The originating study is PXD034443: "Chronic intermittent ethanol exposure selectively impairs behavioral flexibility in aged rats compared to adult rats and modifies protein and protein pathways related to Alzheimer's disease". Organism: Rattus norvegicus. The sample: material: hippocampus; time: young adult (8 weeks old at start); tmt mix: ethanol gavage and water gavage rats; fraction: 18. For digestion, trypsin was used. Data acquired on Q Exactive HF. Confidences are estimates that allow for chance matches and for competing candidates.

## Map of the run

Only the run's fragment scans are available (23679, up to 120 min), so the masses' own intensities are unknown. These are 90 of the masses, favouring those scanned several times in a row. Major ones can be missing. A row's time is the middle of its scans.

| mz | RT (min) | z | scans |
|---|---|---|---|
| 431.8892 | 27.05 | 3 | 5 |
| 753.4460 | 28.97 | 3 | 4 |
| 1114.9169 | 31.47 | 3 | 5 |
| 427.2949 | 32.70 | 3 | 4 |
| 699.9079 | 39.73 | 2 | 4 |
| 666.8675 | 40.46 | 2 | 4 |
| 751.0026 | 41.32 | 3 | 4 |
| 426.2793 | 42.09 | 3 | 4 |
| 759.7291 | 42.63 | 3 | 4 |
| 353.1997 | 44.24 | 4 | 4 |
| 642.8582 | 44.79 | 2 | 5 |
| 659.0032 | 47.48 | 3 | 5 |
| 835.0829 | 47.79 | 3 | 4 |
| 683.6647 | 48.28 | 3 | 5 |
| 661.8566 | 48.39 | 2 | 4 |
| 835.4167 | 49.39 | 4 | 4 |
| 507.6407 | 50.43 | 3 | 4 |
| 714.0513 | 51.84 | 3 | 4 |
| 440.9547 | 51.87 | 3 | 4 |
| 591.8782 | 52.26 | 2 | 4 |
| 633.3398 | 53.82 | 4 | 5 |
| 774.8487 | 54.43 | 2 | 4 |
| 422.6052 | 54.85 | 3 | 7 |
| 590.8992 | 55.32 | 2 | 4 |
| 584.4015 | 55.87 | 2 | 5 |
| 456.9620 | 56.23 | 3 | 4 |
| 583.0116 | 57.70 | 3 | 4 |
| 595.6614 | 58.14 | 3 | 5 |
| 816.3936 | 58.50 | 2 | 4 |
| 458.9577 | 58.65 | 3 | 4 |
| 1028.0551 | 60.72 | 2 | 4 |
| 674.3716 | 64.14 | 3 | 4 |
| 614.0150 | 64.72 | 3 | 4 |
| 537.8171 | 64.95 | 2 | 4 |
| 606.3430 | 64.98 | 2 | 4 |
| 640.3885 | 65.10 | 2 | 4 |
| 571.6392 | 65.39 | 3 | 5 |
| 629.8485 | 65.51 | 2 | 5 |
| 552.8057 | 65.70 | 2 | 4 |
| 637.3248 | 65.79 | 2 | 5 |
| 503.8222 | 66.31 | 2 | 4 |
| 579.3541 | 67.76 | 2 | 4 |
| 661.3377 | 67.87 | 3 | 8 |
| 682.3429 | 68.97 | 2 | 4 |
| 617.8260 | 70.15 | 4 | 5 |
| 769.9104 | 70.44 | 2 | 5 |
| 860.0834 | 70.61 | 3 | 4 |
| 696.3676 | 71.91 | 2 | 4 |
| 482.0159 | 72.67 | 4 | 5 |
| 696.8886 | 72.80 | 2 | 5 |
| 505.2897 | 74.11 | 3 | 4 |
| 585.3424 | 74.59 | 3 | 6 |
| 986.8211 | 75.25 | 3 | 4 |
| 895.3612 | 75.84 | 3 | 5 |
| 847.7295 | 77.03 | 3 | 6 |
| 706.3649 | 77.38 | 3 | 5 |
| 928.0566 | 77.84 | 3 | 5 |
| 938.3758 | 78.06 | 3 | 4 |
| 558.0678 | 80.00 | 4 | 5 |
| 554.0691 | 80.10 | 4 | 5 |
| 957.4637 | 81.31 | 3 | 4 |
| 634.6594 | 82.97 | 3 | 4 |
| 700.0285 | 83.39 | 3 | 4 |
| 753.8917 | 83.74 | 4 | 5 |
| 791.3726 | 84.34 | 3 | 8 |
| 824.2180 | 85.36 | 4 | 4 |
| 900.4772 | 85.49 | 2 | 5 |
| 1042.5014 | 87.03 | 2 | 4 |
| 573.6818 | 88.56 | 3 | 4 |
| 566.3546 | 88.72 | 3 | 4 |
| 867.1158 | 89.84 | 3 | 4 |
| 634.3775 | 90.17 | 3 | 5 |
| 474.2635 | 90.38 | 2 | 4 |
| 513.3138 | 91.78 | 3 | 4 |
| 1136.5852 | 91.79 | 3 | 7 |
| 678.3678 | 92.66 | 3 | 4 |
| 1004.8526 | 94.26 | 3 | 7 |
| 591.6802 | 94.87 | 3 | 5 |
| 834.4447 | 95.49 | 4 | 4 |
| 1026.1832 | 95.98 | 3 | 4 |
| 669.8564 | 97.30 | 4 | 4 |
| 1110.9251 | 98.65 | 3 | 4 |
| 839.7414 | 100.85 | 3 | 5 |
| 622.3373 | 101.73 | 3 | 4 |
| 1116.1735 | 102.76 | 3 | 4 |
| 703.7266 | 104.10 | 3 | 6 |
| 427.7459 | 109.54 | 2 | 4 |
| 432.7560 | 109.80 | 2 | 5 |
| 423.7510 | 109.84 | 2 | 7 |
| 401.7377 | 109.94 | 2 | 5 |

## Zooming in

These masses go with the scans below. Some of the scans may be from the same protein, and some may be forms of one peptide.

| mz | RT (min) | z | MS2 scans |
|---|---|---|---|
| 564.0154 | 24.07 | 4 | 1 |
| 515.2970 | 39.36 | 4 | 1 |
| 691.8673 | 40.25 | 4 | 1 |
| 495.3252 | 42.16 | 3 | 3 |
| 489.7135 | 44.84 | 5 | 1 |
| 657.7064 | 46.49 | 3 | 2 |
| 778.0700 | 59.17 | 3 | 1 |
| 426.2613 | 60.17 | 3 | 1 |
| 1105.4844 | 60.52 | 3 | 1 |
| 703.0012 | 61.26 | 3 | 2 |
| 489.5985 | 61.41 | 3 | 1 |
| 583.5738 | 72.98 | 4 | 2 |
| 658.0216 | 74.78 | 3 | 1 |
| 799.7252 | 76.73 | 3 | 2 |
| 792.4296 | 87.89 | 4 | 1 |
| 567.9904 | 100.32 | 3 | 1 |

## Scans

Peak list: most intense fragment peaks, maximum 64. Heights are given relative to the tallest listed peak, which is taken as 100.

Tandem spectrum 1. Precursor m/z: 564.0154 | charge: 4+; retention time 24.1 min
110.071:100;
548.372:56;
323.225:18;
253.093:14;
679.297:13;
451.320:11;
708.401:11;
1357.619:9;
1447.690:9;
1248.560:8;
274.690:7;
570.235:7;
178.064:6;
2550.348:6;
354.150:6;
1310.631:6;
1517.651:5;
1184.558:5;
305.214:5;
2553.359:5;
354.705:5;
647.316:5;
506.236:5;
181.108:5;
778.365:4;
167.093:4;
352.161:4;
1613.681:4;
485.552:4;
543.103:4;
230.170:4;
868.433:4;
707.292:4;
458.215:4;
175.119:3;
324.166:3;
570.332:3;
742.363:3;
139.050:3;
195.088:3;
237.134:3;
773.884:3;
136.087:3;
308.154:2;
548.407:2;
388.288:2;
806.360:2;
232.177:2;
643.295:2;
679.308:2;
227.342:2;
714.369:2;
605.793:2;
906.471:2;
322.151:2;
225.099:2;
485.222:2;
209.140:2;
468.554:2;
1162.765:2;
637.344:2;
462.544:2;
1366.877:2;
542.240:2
Hits:
* HDVM(ox)AHVHTFGHC(cam)C(cam)PK(tmtpro) (near certain, 99%)
From: Adenylosuccinate lyase (Adsl, A6HSY1)
What each peak is: imm. H at 110.071 | y2 at 548.372 | b2 at 253.093 | a6 at 679.297 | y1 at 451.320 | y3 at 708.401 | y9 at 1447.690 | b11 at 1248.560 | y2^2+ at 274.690 | b5 at 570.235 | b6^2+ at 354.150 | y8 at 1310.631 | b11-CH4SO at 1184.558 | tag ion at 305.214 | y3^2+ at 354.705 | b5-CH4SO at 506.236 | a7 at 778.365 | internal GH-CO at 167.093 | b3 at 352.161 | y4 at 868.433 | b6 at 707.292 | a3 at 324.166 | b7-CH4SO at 742.363 | internal GH at 195.088 | internal HV at 237.134 | y10^2+ at 773.884 | b7 at 806.360 | b6-CH4SO at 643.295 | a2 at 225.099 | internal HV-CO at 209.140 | b12^3+ at 462.544 | a5 at 542.240

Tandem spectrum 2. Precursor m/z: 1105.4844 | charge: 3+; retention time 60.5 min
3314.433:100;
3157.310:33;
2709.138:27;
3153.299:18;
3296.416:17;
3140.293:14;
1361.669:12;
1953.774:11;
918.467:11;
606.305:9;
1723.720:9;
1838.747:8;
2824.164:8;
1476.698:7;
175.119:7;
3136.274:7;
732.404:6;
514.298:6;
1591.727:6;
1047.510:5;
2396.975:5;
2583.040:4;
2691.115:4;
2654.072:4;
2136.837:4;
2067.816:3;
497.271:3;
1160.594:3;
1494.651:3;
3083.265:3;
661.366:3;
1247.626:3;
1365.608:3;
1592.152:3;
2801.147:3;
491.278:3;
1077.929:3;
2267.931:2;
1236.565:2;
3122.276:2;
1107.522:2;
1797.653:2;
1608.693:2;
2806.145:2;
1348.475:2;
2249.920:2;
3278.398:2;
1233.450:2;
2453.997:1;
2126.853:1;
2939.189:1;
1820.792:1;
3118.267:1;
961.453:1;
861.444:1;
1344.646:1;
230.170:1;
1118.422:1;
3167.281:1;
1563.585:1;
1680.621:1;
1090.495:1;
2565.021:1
Hits:
* (tmtpro)-ADDSREEEEENDDDNSLEGEAFPLER (near certain, 99%)
From: Striatin-interacting protein 1 (Strip1, G3V8E2)
What each peak is: parent at 3314.433 | y23 at 2709.138 | y12 at 1361.669 | b14 at 1953.774 | y8 at 918.467 | b3 at 606.305 | b12 at 1723.720 | b13 at 1838.747 | y24 at 2824.164 | y13 at 1476.698 | y1 at 175.119 | y6 at 732.404 | y4 at 514.298 | y14 at 1591.727 | y9 at 1047.510 | b18 at 2396.975 | b20 at 2583.040 | y23-H2O at 2691.115 | b21 at 2654.072 | b16-H2O at 2136.837 | b15 at 2067.816 | y4-NH3 at 497.271 | y10 at 1160.594 | b10 at 1494.651 | y5 at 661.366 | y11 at 1247.626 | b9 at 1365.608 | b22 at 2801.147 | b2 at 491.278 | b16^2+ at 1077.929 | b17 at 2267.931 | b8 at 1236.565 | b7 at 1107.522 | b11 at 1608.693 | y24-H2O at 2806.145 | b17-H2O at 2249.920 | b19 at 2453.997 | y25 at 2939.189 | y16 at 1820.792 | b6-NH3 at 961.453 | y7 at 861.444 | y12-NH3 at 1344.646 | b7-NH3 at 1090.495 | b20-H2O at 2565.021

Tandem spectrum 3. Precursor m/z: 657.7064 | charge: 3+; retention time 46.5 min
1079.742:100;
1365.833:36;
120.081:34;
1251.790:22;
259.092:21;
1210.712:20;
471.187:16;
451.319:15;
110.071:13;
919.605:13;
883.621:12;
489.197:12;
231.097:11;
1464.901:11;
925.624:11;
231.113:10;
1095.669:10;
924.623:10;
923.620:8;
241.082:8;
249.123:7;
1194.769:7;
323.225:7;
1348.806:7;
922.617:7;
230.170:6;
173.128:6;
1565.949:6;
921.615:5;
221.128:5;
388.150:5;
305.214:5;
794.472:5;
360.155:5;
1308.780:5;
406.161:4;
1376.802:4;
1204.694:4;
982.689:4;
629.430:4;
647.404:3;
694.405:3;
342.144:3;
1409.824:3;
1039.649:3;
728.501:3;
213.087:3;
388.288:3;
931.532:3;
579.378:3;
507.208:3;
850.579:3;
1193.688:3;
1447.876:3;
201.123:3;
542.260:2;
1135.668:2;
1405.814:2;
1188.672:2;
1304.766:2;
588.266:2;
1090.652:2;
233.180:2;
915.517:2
Hits:
* EEFTVNGDPVK(tmtpro)K(tmtpro) (near certain, 99%)
From: Glutamate receptor ionotropic, NMDA 1 (Grin1, P35439)
What each peak is: y4 at 1079.742 | y7 at 1365.833 | imm. F at 120.081 | y6 at 1251.790 | b2 at 259.092 | y1 at 451.319 | y2 at 883.621 | b4-H2O at 489.197 | a2 at 231.097 | y8 at 1464.901 | internal FT-H2O at 231.113 | b2-H2O at 241.082 | internal FT at 249.123 | y5 at 1194.769 | y7-NH3 at 1348.806 | internal TV-CO at 173.128 | y9 at 1565.949 | internal FT-CO at 221.128 | b3-H2O at 388.150 | tag ion at 305.214 | b3 at 406.161 | y3 at 982.689 | internal PVK(tmtpro) at 629.430 | internal DP at 213.087 | b4 at 507.208 | y8-NH3 at 1447.876 | internal TV at 201.123 | b5-H2O at 588.266

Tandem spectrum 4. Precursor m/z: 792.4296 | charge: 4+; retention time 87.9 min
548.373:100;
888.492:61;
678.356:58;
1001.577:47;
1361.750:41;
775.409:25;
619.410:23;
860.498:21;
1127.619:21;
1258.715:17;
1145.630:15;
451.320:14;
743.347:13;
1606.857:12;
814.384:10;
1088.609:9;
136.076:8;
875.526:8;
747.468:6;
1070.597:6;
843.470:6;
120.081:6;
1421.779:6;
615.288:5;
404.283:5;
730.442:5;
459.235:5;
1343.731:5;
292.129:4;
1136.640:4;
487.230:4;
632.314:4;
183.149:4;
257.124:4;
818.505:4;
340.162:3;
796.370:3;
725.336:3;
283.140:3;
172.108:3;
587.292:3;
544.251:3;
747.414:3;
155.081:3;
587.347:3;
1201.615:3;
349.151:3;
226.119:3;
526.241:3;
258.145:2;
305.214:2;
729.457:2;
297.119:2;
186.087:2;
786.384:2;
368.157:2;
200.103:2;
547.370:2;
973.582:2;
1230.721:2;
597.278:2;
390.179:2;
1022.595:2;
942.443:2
Hits:
* (tmtpro)-VC(cam)NPIISGLYQGAGAPGAGGFGAQAPK(tmtpro) (near certain, 99%)
From: Heat shock 70 kDa protein 1B (Hspa1b, P0DMW1)
What each peak is: y2 at 548.373 | b5 at 888.492 | b3 at 678.356 | b6 at 1001.577 | y12 at 1361.750 | b4 at 775.409 | y3 at 619.410 | a5 at 860.498 | b8-H2O at 1127.619 | b9 at 1258.715 | b8 at 1145.630 | y1 at 451.320 | b12 at 1606.857 | b7 at 1088.609 | imm. Y at 136.076 | y6 at 875.526 | y4 at 747.468 | b7-H2O at 1070.597 | imm. F at 120.081 | b10 at 1421.779 | b1 at 404.283 | y4-NH3 at 730.442 | internal YQ at 292.129 | y9 at 1136.640 | internal PGAGGF at 487.230 | internal QGA at 257.124 | y5 at 818.505 | internal PGAGG at 340.162 | internal GAPG at 283.140 | internal AQ-CO at 172.108 | a4 at 747.414 | internal PG at 155.081 | internal YQG at 349.151 | internal GAP at 226.119 | internal ISG at 258.145 | tag ion at 305.214 | y4-H2O at 729.457 | internal QG at 186.087 | internal AQ at 200.103 | a6 at 973.582 | a9 at 1230.721 | y7 at 1022.595

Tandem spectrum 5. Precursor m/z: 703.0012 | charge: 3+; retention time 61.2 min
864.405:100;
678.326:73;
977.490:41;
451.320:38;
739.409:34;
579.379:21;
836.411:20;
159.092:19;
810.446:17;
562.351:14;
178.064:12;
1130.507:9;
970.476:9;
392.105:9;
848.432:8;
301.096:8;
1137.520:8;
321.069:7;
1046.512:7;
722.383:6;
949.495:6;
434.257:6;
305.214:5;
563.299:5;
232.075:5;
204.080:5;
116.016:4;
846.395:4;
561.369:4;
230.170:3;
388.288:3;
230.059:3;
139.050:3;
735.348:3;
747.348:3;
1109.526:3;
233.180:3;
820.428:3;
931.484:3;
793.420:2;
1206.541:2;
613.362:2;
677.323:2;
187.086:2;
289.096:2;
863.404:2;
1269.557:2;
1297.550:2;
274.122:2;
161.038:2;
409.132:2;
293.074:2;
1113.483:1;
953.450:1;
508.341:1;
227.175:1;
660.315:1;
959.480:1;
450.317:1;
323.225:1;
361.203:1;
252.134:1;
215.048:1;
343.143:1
Hits:
* (tmtpro)-EEDWIC(cam)C(cam)AC(cam)QK(tmtpro) (near certain, 99%)
From: Myelin-associated oligodendrocyte basic protein (Mobp, Q63327)
What each peak is: b4 at 864.405 | b3 at 678.326 | b5 at 977.490 | y1 at 451.320 | y3 at 739.409 | y2 at 579.379 | a4 at 836.411 | imm. W at 159.092 | y4 at 810.446 | y2-NH3 at 562.351 | y6 at 1130.507 | y5 at 970.476 | internal C(cam)C(cam)A at 392.105 | b6 at 1137.520 | internal C(cam)C(cam) at 321.069 | y3-NH3 at 722.383 | a5 at 949.495 | b1 at 434.257 | tag ion at 305.214 | b2 at 563.299 | internal C(cam)A at 232.075 | internal C(cam)A-CO at 204.080 | b4-H2O at 846.395 | y2-H2O at 561.369 | a6 at 1109.526 | y4-NH3 at 793.420 | internal C(cam)Q at 289.096 | a7 at 1269.557 | b7 at 1297.550 | internal IC(cam) at 274.122 | internal C(cam)C(cam)-CO at 293.074 | y6-NH3 at 1113.483 | y5-NH3 at 953.450 | b3-H2O at 660.315 | b5-H2O at 959.480

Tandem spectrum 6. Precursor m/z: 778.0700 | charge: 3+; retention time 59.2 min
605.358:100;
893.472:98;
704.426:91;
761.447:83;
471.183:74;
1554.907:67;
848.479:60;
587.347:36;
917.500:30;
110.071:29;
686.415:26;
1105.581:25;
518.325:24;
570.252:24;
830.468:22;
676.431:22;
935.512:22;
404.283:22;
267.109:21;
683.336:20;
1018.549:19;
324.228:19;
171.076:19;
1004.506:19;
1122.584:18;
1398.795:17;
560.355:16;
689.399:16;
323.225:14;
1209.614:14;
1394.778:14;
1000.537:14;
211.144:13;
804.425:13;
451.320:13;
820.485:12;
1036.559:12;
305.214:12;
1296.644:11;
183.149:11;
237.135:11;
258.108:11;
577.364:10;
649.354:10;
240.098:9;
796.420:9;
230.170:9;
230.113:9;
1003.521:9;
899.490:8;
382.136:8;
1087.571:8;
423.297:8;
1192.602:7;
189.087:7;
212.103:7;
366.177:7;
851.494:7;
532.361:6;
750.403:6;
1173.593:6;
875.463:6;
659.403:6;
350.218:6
Hits:
* (tmtpro)-VNSVGSSTSSTQPLLVHEDA (near certain, 99%)
From: Mast/stem cell growth factor receptor (Kit, Q63116)
What each peak is: b3 at 605.358 | y8 at 893.472 | b4 at 704.426 | b5 at 761.447 | y4 at 471.183 | b6 at 848.479 | b3-H2O at 587.347 | b7-H2O at 917.500 | imm. H at 110.071 | b4-H2O at 686.415 | b9-H2O at 1105.581 | b2 at 518.325 | y5 at 570.252 | b6-H2O at 830.468 | a4 at 676.431 | b7 at 935.512 | b1 at 404.283 | internal HE at 267.109 | y6 at 683.336 | b8-H2O at 1018.549 | internal PLL at 324.228 | internal ST-H2O at 171.076 | y9-NH3 at 1004.506 | y10 at 1122.584 | internal PLLVH at 560.355 | internal PLLVHE at 689.399 | y11 at 1209.614 | internal PL at 211.144 | a6 at 820.485 | b8 at 1036.559 | tag ion at 305.214 | y12 at 1296.644 | internal PL-CO at 183.149 | internal VH at 237.135 | a3 at 577.364 | y7 at 796.420 | internal TQ at 230.113 | y9-H2O at 1003.521 | internal HED at 382.136 | internal PLLV at 423.297 | internal ST at 189.087 | internal TQ-H2O at 212.103 | internal VHE at 366.177 | y8-H2O at 875.463 | internal LVH at 350.218

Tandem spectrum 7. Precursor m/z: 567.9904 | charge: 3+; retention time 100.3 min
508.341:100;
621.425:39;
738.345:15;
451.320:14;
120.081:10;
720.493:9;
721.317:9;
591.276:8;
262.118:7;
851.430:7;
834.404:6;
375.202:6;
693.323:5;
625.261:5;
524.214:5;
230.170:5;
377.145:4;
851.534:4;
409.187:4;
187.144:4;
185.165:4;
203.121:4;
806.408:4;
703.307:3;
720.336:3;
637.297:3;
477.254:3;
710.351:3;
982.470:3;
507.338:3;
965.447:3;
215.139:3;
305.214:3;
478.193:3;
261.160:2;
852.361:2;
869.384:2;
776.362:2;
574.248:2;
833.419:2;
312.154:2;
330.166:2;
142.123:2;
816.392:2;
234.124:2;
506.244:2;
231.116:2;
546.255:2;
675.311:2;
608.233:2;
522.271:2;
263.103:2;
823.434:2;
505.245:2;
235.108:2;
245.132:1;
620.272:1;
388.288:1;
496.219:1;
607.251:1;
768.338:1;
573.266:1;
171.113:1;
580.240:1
Hits:
* LTDFNFLMVLGK(tmtpro) (near certain, 99%)
From: Protein kinase C beta type (Prkcb, P68403) (or a close relative)
What each peak is: y2 at 508.341 | y3 at 621.425 | b6 at 738.345 | y1 at 451.320 | imm. F at 120.081 | y4 at 720.493 | b6-NH3 at 721.317 | b5 at 591.276 | internal FN at 262.118 | b7 at 851.430 | b7-NH3 at 834.404 | internal NFL at 375.202 | internal DFNF at 524.214 | internal DFN at 377.145 | y5 at 851.534 | internal FNF at 409.187 | a2 at 187.144 | internal MV-CO at 203.121 | b6-H2O at 720.336 | a6 at 710.351 | b8 at 982.470 | b8-NH3 at 965.447 | b2 at 215.139 | tag ion at 305.214 | internal TDFN at 478.193 | internal FL at 261.160 | b5-NH3 at 574.248 | b7-H2O at 833.419 | b3-H2O at 312.154 | b3 at 330.166 | internal FN-CO at 234.124 | internal NFLM at 506.244 | internal MV at 231.116 | internal FNFL at 522.271 | internal DF at 263.103 | a7 at 823.434 | internal DF-CO at 235.108 | internal LM at 245.132 | b5-H2O at 573.266 | internal LG at 171.113

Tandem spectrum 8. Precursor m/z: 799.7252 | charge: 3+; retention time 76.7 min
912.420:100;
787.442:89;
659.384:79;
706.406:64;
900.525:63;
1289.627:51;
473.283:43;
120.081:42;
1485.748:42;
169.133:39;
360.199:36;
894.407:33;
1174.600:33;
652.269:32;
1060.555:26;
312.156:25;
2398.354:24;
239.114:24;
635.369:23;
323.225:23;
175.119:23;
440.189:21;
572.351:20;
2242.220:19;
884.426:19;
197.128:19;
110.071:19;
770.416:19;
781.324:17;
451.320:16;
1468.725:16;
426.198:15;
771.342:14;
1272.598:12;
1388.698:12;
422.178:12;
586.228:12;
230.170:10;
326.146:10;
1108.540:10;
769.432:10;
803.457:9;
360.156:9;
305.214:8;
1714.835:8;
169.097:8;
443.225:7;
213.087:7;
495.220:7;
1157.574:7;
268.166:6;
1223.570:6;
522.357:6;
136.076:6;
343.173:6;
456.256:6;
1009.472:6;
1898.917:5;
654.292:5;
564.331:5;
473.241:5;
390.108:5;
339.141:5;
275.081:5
Hits:
* THSNPDFLPVDNC(cam)LQSVLGQR (near certain, 99%)
From: Striatin-interacting protein 1 (Strip1, G3V8E2)
What each peak is: b8 at 912.420 | y7 at 787.442 | y6 at 659.384 | y8 at 900.525 | y11 at 1289.627 | y4 at 473.283 | imm. F at 120.081 | y13 at 1485.748 | internal PV-CO at 169.133 | y3 at 360.199 | b8-H2O at 894.407 | y10 at 1174.600 | b6 at 652.269 | y9 at 1060.555 | internal PVD at 312.156 | b2 at 239.114 | y1 at 175.119 | b4 at 440.189 | y5 at 572.351 | a8 at 884.426 | internal PV at 197.128 | imm. H at 110.071 | y7-NH3 at 770.416 | b7-H2O at 781.324 | y13-NH3 at 1468.725 | internal PVDN at 426.198 | y11-NH3 at 1272.598 | y12 at 1388.698 | b4-H2O at 422.178 | internal PVDNC(cam) at 586.228 | b3 at 326.146 | b10 at 1108.540 | y7-H2O at 769.432 | internal PDF at 360.156 | internal PD at 213.087 | y10-NH3 at 1157.574 | b11 at 1223.570 | y3-NH3 at 343.173 | y4-NH3 at 456.256 | b9 at 1009.472 | internal PDFL at 473.241 | internal DNC(cam) at 390.108 | internal HSN at 339.141 | internal NC(cam) at 275.081

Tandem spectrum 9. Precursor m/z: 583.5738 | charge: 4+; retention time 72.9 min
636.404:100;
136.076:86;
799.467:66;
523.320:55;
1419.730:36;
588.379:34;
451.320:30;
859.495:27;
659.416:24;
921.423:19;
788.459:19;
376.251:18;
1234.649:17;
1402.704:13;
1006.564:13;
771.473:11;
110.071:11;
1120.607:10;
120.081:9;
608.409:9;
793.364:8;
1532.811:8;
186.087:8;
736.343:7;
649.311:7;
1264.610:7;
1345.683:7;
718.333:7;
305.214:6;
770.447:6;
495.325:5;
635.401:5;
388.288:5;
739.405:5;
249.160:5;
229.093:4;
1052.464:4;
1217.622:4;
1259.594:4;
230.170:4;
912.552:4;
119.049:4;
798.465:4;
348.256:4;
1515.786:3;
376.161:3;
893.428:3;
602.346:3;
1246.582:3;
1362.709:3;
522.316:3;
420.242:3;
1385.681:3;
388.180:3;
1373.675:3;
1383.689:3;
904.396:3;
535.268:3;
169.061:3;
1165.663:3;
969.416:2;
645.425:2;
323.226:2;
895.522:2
Hits:
* (tmtpro)-AFLYLGQNNFAEAHK(tmtpro) (near certain, 99%)
From: Trafficking protein particle complex subunit 12 (Trappc12, D3ZE49)
What each peak is: b3 at 636.404 | imm. Y at 136.076 | b4 at 799.467 | b2 at 523.320 | y10 at 1419.730 | y2 at 588.379 | y1 at 451.320 | y5 at 859.495 | y3 at 659.416 | y4 at 788.459 | b1 at 376.251 | y8 at 1234.649 | y10-NH3 at 1402.704 | y6 at 1006.564 | a4 at 771.473 | imm. H at 110.071 | y7 at 1120.607 | imm. F at 120.081 | a3 at 608.409 | y11 at 1532.811 | internal GQ at 186.087 | y9-NH3 at 1345.683 | tag ion at 305.214 | y4-H2O at 770.447 | a2 at 495.325 | internal NN at 229.093 | y8-NH3 at 1217.622 | b5 at 912.552 | a1 at 348.256 | y11-NH3 at 1515.786 | internal NNF at 376.161 | y9 at 1362.709

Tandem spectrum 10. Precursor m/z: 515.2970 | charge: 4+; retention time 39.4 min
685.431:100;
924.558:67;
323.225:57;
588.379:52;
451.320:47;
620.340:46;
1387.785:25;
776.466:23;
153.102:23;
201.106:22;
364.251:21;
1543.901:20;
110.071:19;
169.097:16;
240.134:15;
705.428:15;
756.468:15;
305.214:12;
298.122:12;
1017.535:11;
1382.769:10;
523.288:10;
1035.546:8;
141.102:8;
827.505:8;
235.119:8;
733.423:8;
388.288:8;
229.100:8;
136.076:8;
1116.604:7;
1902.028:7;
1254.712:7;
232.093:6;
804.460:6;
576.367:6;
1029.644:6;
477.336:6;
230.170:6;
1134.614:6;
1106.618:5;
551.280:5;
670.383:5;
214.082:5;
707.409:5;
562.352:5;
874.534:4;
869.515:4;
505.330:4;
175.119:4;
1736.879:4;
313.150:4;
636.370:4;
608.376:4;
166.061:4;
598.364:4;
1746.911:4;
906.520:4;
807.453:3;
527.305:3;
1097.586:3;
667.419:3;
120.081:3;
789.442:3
Hits:
* (tmtpro)-PMSLASGSVPAAPHK(tmtpro) (near certain, 99%)
From: Microtubule-associated protein 4 (Map4, Q5M7W5)
What each peak is: y3 at 685.431 | y6 at 924.558 | y2 at 588.379 | y1 at 451.320 | b3 at 620.340 | a5 at 776.466 | imm. H at 110.071 | internal PA at 169.097 | internal PAA at 240.134 | a4 at 705.428 | y4 at 756.468 | tag ion at 305.214 | b8-H2O at 1017.535 | b8 at 1035.546 | internal PA-CO at 141.102 | y5 at 827.505 | internal PH at 235.119 | b4 at 733.423 | b9-H2O at 1116.604 | y10 at 1254.712 | internal SGS at 232.093 | b5 at 804.460 | b9 at 1134.614 | a9 at 1106.618 | internal SGS-H2O at 214.082 | y3-H2O at 667.419

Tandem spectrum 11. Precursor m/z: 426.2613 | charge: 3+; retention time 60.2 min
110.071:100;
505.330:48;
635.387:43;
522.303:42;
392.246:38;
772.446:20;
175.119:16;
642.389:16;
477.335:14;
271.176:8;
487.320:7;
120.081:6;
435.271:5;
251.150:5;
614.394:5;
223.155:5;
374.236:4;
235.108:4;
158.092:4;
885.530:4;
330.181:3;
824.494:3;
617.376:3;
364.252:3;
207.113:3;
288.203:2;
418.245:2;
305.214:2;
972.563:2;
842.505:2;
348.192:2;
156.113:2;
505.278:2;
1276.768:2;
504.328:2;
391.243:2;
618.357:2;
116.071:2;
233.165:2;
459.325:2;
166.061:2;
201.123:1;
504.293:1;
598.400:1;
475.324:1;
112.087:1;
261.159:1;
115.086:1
Hits:
* (tmtpro)-SIHLSFLR (near certain, 99%)
From: Glutamate receptor ionotropic, NMDA 1 (Grin1, P35439)
What each peak is: imm. H at 110.071 | b2 at 505.330 | y5 at 635.387 | y4 at 522.303 | b1 at 392.246 | y6 at 772.446 | y1 at 175.119 | b3 at 642.389 | a2 at 477.335 | y2-NH3 at 271.176 | b2-H2O at 487.320 | imm. F at 120.081 | y3 at 435.271 | internal IH at 251.150 | a3 at 614.394 | internal IH-CO at 223.155 | internal SF at 235.108 | y1-NH3 at 158.092 | y7 at 885.530 | internal LSF-H2O at 330.181 | b5-H2O at 824.494 | y5-H2O at 617.376 | a1 at 364.252 | internal SF-CO at 207.113 | y2 at 288.203 | y3-NH3 at 418.245 | tag ion at 305.214 | b5 at 842.505 | internal LSF at 348.192 | y4-NH3 at 505.278 | parent at 1276.768 | y5-NH3 at 618.357 | internal FL-CO at 233.165 | internal LS at 201.123 | y4-H2O at 504.293 | imm. R-NH3 at 112.087 | internal FL at 261.159

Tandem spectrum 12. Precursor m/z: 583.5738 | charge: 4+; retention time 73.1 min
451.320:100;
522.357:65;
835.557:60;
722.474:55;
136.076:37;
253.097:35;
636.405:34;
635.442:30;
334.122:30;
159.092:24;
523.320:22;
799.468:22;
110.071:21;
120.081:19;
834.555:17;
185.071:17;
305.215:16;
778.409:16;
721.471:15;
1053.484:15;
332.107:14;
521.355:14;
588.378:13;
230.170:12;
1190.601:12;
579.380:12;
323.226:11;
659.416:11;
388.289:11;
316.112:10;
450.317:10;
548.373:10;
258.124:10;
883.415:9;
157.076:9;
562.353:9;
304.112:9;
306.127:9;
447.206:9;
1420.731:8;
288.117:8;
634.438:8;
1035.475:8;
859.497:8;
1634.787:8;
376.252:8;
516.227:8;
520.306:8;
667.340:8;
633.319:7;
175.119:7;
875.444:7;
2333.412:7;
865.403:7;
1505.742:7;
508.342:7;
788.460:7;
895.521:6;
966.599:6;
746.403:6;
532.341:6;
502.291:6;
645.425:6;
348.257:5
The same precursor as scan 9 and at about the same time. Recurring here: scan 9's b2, b3, b4, y1, y2, y3, y4 and y5.
Hits:
* (tmtpro)-AFLYLGQNNFAEAHK(tmtpro) (near certain, 99%)
From: Trafficking protein particle complex subunit 12 (Trappc12, D3ZE49)
What each peak is: y1 at 451.320 | imm. Y at 136.076 | b3 at 636.405 | b2 at 523.320 | b4 at 799.468 | imm. H at 110.071 | imm. F at 120.081 | tag ion at 305.215 | y2 at 588.378 | y3 at 659.416 | y5 at 859.497 | b1 at 376.252 | y4 at 788.460 | a1 at 348.257

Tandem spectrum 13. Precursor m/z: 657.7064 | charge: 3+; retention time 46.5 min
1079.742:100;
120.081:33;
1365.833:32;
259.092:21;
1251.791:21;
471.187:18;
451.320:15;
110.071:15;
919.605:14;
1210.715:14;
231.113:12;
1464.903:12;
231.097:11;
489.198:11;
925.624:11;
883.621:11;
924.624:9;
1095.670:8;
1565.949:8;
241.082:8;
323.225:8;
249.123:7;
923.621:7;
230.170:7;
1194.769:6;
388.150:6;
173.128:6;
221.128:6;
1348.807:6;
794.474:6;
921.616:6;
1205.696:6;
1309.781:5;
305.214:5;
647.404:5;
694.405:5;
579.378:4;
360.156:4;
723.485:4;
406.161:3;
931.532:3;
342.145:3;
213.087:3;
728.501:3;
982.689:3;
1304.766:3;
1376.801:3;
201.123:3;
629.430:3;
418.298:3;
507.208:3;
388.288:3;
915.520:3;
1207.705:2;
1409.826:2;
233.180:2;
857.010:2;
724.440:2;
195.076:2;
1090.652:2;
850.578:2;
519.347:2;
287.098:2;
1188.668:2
The same precursor as scan 3 and at about the same time. Shared peaks include scan 3's y2, y3, y4, y5, y6, y7, y8 and y9.
Hits:
* EEFTVNGDPVK(tmtpro)K(tmtpro) (near certain, 99%)
From: Glutamate receptor ionotropic, NMDA 1 (Grin1, P35439)
What each peak is: y4 at 1079.742 | imm. F at 120.081 | y7 at 1365.833 | b2 at 259.092 | y6 at 1251.791 | y1 at 451.320 | internal FT-H2O at 231.113 | y8 at 1464.903 | a2 at 231.097 | b4-H2O at 489.198 | y2 at 883.621 | y9 at 1565.949 | b2-H2O at 241.082 | internal FT at 249.123 | y5 at 1194.769 | b3-H2O at 388.150 | internal TV-CO at 173.128 | internal FT-CO at 221.128 | y7-NH3 at 1348.807 | tag ion at 305.214 | b3 at 406.161 | internal DP at 213.087 | y3 at 982.689 | internal TV at 201.123 | internal PVK(tmtpro) at 629.430 | b4 at 507.208 | y10^2+ at 857.010 | y8-NH3^2+ at 724.440 | internal NGD at 287.098

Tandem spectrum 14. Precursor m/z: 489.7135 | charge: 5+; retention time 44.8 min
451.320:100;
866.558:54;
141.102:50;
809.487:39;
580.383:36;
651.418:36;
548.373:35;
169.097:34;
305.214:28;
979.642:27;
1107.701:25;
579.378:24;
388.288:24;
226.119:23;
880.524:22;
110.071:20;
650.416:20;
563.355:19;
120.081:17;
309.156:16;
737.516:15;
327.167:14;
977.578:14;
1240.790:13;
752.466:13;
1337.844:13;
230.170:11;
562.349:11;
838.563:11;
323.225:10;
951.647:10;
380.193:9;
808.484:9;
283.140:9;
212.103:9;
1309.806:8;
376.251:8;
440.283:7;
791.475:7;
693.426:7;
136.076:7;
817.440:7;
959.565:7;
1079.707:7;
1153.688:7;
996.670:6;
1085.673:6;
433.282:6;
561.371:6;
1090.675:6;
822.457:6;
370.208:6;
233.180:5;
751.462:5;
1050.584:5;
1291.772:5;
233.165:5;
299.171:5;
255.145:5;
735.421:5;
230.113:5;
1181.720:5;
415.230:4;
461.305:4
Hits:
* (tmtpro)-K(tmtpro)EIQPPYK(tmtpro)PK(tmtpro) (near certain, 99%)
From: Protein kinase C beta type (Prkcb, P68403)
What each peak is: y1 at 451.320 | b2 at 866.558 | y2 at 548.373 | tag ion at 305.214 | b3 at 979.642 | b4 at 1107.701 | b1 at 737.516 | y5 at 1240.790 | y6 at 1337.844 | a2 at 838.563 | a3 at 951.647 | internal PYK(tmtpro) at 693.426 | imm. Y at 136.076 | a4 at 1079.707 | b4-NH3 at 1090.675

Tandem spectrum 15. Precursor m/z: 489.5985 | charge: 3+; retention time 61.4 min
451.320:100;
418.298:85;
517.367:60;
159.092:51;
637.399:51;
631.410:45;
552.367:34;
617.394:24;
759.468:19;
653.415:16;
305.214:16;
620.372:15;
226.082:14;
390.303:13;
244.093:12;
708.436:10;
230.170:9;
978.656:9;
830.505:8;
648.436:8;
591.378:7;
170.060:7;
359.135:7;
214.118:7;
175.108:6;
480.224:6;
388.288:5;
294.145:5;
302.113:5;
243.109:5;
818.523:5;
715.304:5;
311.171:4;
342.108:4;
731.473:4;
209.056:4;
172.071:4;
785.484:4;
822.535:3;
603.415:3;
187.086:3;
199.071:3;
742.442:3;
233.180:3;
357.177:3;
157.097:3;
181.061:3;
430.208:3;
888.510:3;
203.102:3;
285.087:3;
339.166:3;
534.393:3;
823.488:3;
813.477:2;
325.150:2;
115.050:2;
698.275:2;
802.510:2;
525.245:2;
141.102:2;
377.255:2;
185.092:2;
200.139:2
Hits:
* ENIWDGVTTK(tmtpro) (near certain, 99%)
From: Protein kinase C beta type (Prkcb, P68403)
What each peak is: y1 at 451.320 | imm. W at 159.092 | y2 at 552.367 | y3 at 653.415 | tag ion at 305.214 | b2-H2O at 226.082 | b2 at 244.093 | internal WDG at 359.135 | b6 at 715.304 | b3 at 357.177 | b3-H2O at 339.166 | b6-NH3 at 698.275 | b4-H2O at 525.245

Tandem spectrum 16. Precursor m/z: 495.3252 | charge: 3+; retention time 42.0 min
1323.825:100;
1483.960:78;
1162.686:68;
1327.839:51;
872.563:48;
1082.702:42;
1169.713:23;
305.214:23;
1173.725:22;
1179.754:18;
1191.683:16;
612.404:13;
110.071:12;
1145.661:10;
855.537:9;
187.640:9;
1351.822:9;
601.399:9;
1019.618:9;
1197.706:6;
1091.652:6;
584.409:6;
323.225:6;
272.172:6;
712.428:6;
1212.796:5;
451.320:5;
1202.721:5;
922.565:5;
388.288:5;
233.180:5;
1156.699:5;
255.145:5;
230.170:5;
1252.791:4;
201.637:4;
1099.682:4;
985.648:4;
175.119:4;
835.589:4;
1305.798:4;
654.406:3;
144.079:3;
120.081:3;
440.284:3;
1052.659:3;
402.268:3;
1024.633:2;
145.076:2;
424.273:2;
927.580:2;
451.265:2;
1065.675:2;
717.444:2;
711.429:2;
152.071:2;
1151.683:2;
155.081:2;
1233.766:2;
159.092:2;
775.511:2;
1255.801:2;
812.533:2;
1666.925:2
Hits:
* (tmtpro)-PPIPAK(tmtpro)PR (near certain, 99%)
From: Myelin-associated oligodendrocyte basic protein (Mobp, Q63327)
What each peak is: parent at 1483.960 | y5 at 872.563 | y7 at 1082.702 | tag ion at 305.214 | b3 at 612.404 | y5-NH3 at 855.537 | internal PAK(tmtpro) at 601.399 | a3 at 584.409 | y2 at 272.172 | b6 at 1212.796 | y2-NH3 at 255.145 | y6 at 985.648 | y1 at 175.119 | b1 at 402.268 | y7-NH3 at 1065.675 | y4 at 775.511

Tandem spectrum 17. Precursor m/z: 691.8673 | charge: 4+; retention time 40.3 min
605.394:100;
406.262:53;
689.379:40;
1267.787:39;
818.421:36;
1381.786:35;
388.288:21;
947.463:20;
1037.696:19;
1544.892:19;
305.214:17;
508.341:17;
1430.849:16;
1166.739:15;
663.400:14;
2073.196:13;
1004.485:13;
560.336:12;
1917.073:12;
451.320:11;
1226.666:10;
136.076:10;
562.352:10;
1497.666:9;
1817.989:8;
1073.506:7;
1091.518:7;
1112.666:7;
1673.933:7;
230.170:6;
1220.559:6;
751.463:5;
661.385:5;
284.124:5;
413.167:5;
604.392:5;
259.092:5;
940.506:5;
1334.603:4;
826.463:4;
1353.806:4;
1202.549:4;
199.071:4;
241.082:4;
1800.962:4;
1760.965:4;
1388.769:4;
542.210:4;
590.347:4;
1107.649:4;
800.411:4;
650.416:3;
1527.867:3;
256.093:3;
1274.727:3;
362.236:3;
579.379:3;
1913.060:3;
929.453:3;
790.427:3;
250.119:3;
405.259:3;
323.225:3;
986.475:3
Hits:
* (tmtpro)-TPGEEEGSENYTEK(tmtpro)PGK(tmtpro) (near certain, 99%)
From: Calmin (Clmn, A0A8I5ZQ75)
What each peak is: y3 at 605.394 | b1 at 406.262 | b4 at 689.379 | y6 at 1267.787 | b5 at 818.421 | b6 at 947.463 | y4 at 1037.696 | y8 at 1544.892 | tag ion at 305.214 | y2 at 508.341 | y7 at 1430.849 | y5 at 1166.739 | internal TEK(tmtpro) at 663.400 | b7 at 1004.485 | b3 at 560.336 | y1 at 451.320 | imm. Y at 136.076 | internal EK(tmtpro) at 562.352 | b11 at 1497.666 | y11 at 1817.989 | b8-H2O at 1073.506 | b8 at 1091.518 | y9 at 1673.933 | b9 at 1220.559 | a4 at 661.385 | internal PGE at 284.124 | internal PGEE at 413.167 | internal EE at 259.092 | b10 at 1334.603 | internal YTEK(tmtpro) at 826.463 | b9-H2O at 1202.549 | internal EE-H2O at 241.082 | y11-NH3 at 1800.962 | y10 at 1760.965 | internal PGEEE at 542.210 | b5-H2O at 800.411 | y8-NH3 at 1527.867 | b6-H2O at 929.453 | a5 at 790.427 | b7-H2O at 986.475

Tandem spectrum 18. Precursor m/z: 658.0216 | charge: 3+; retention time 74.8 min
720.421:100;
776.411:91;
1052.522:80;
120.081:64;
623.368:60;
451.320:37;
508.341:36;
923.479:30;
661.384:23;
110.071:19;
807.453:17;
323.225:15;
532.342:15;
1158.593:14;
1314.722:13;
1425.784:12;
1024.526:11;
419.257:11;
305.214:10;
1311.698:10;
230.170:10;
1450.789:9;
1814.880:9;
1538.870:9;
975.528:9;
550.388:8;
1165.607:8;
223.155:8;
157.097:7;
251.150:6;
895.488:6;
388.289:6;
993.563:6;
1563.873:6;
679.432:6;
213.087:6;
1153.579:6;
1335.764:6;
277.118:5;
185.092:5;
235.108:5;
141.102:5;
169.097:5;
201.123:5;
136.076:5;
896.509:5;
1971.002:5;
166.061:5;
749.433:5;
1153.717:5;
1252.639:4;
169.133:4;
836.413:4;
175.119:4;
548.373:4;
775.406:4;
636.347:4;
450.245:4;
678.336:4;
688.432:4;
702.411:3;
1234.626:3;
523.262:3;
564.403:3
Hits:
* (tmtpro)-NLEDFEISPN(deam)GK(tmtpro) (near certain, 99%)
From: NACHT and WD repeat domain containing 2 (Nwd2, A0A0G2JZT1)
What each peak is: y4 at 720.421 | b4 at 776.411 | b6 at 1052.522 | imm. F at 120.081 | y3 at 623.368 | y1 at 451.320 | y2 at 508.341 | b5 at 923.479 | b3 at 661.384 | y5 at 807.453 | b2 at 532.342 | a6 at 1024.526 | b1 at 419.257 | tag ion at 305.214 | b7 at 1165.607 | internal SP-CO at 157.097 | a5 at 895.488 | internal PN(deam) at 213.087 | internal FE at 277.118 | internal SP at 185.092 | internal IS at 201.123 | b8 at 1252.639 | y4-H2O at 702.411 | b8-H2O at 1234.626

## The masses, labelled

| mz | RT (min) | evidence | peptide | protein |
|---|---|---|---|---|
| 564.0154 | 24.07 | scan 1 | HDVM(ox)AHVHTFGHC(cam)C(cam)PK(tmtpro) | Adsl |
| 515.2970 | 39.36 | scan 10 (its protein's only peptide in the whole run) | (tmtpro)-PMSLASGSVPAAPHK(tmtpro) | Map4 (rests on one peptide) |
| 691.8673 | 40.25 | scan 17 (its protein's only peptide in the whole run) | (tmtpro)-TPGEEEGSENYTEK(tmtpro)PGK(tmtpro) | Clmn (rests on one peptide) |
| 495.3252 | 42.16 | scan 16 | (tmtpro)-PPIPAK(tmtpro)PR | Mobp |
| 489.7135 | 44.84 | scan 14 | (tmtpro)-K(tmtpro)EIQPPYK(tmtpro)PK(tmtpro) | Prkcb |
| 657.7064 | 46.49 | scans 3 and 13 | EEFTVNGDPVK(tmtpro)K(tmtpro) | Grin1 |
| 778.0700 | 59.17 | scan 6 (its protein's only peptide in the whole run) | (tmtpro)-VNSVGSSTSSTQPLLVHEDA | Kit (rests on one peptide) |
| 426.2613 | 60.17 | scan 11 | (tmtpro)-SIHLSFLR | Grin1 |
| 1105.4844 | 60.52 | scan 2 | (tmtpro)-ADDSREEEEENDDDNSLEGEAFPLER | Strip1 |
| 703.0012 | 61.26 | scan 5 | (tmtpro)-EEDWIC(cam)C(cam)AC(cam)QK(tmtpro) | Mobp |
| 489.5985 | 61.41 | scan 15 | ENIWDGVTTK(tmtpro) | Prkcb |
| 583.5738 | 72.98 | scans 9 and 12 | (tmtpro)-AFLYLGQNNFAEAHK(tmtpro) | Trappc12 |
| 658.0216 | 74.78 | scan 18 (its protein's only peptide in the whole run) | (tmtpro)-NLEDFEISPN(deam)GK(tmtpro) | Nwd2 (rests on one peptide) |
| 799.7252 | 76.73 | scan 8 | THSNPDFLPVDNC(cam)LQSVLGQR | Strip1 |
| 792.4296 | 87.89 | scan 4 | (tmtpro)-VC(cam)NPIISGLYQGAGAPGAGGFGAQAPK(tmtpro) | Hspa1b |
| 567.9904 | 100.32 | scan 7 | LTDFNFLMVLGK(tmtpro) | Prkcb (or a close relative) |

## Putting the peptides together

- Scans 2 and 8: 2 peptides of Striatin-interacting protein 1 (Strip1, G3V8E2). These scans cover residues 430-455 and 841-861 of its 892 residues.
- Scans 3, 11 and 13: 2 peptides of Glutamate receptor ionotropic, NMDA 1 (Grin1, P35439). These scans cover residues 132-139 and 422-433 of its 938 residues.
- Scans 5 and 16: 2 peptides of Myelin-associated oligodendrocyte basic protein (Mobp, Q63327). These scans cover residues 57-67 and 108-115 of its 170 residues.
- Scans 7, 14 and 15: 3 peptides of Protein kinase C beta type (Prkcb, P68403). These scans cover residues 339-350, 490-499 and 611-620 of its 671 residues. 1 of the peptides could also come from a close relative.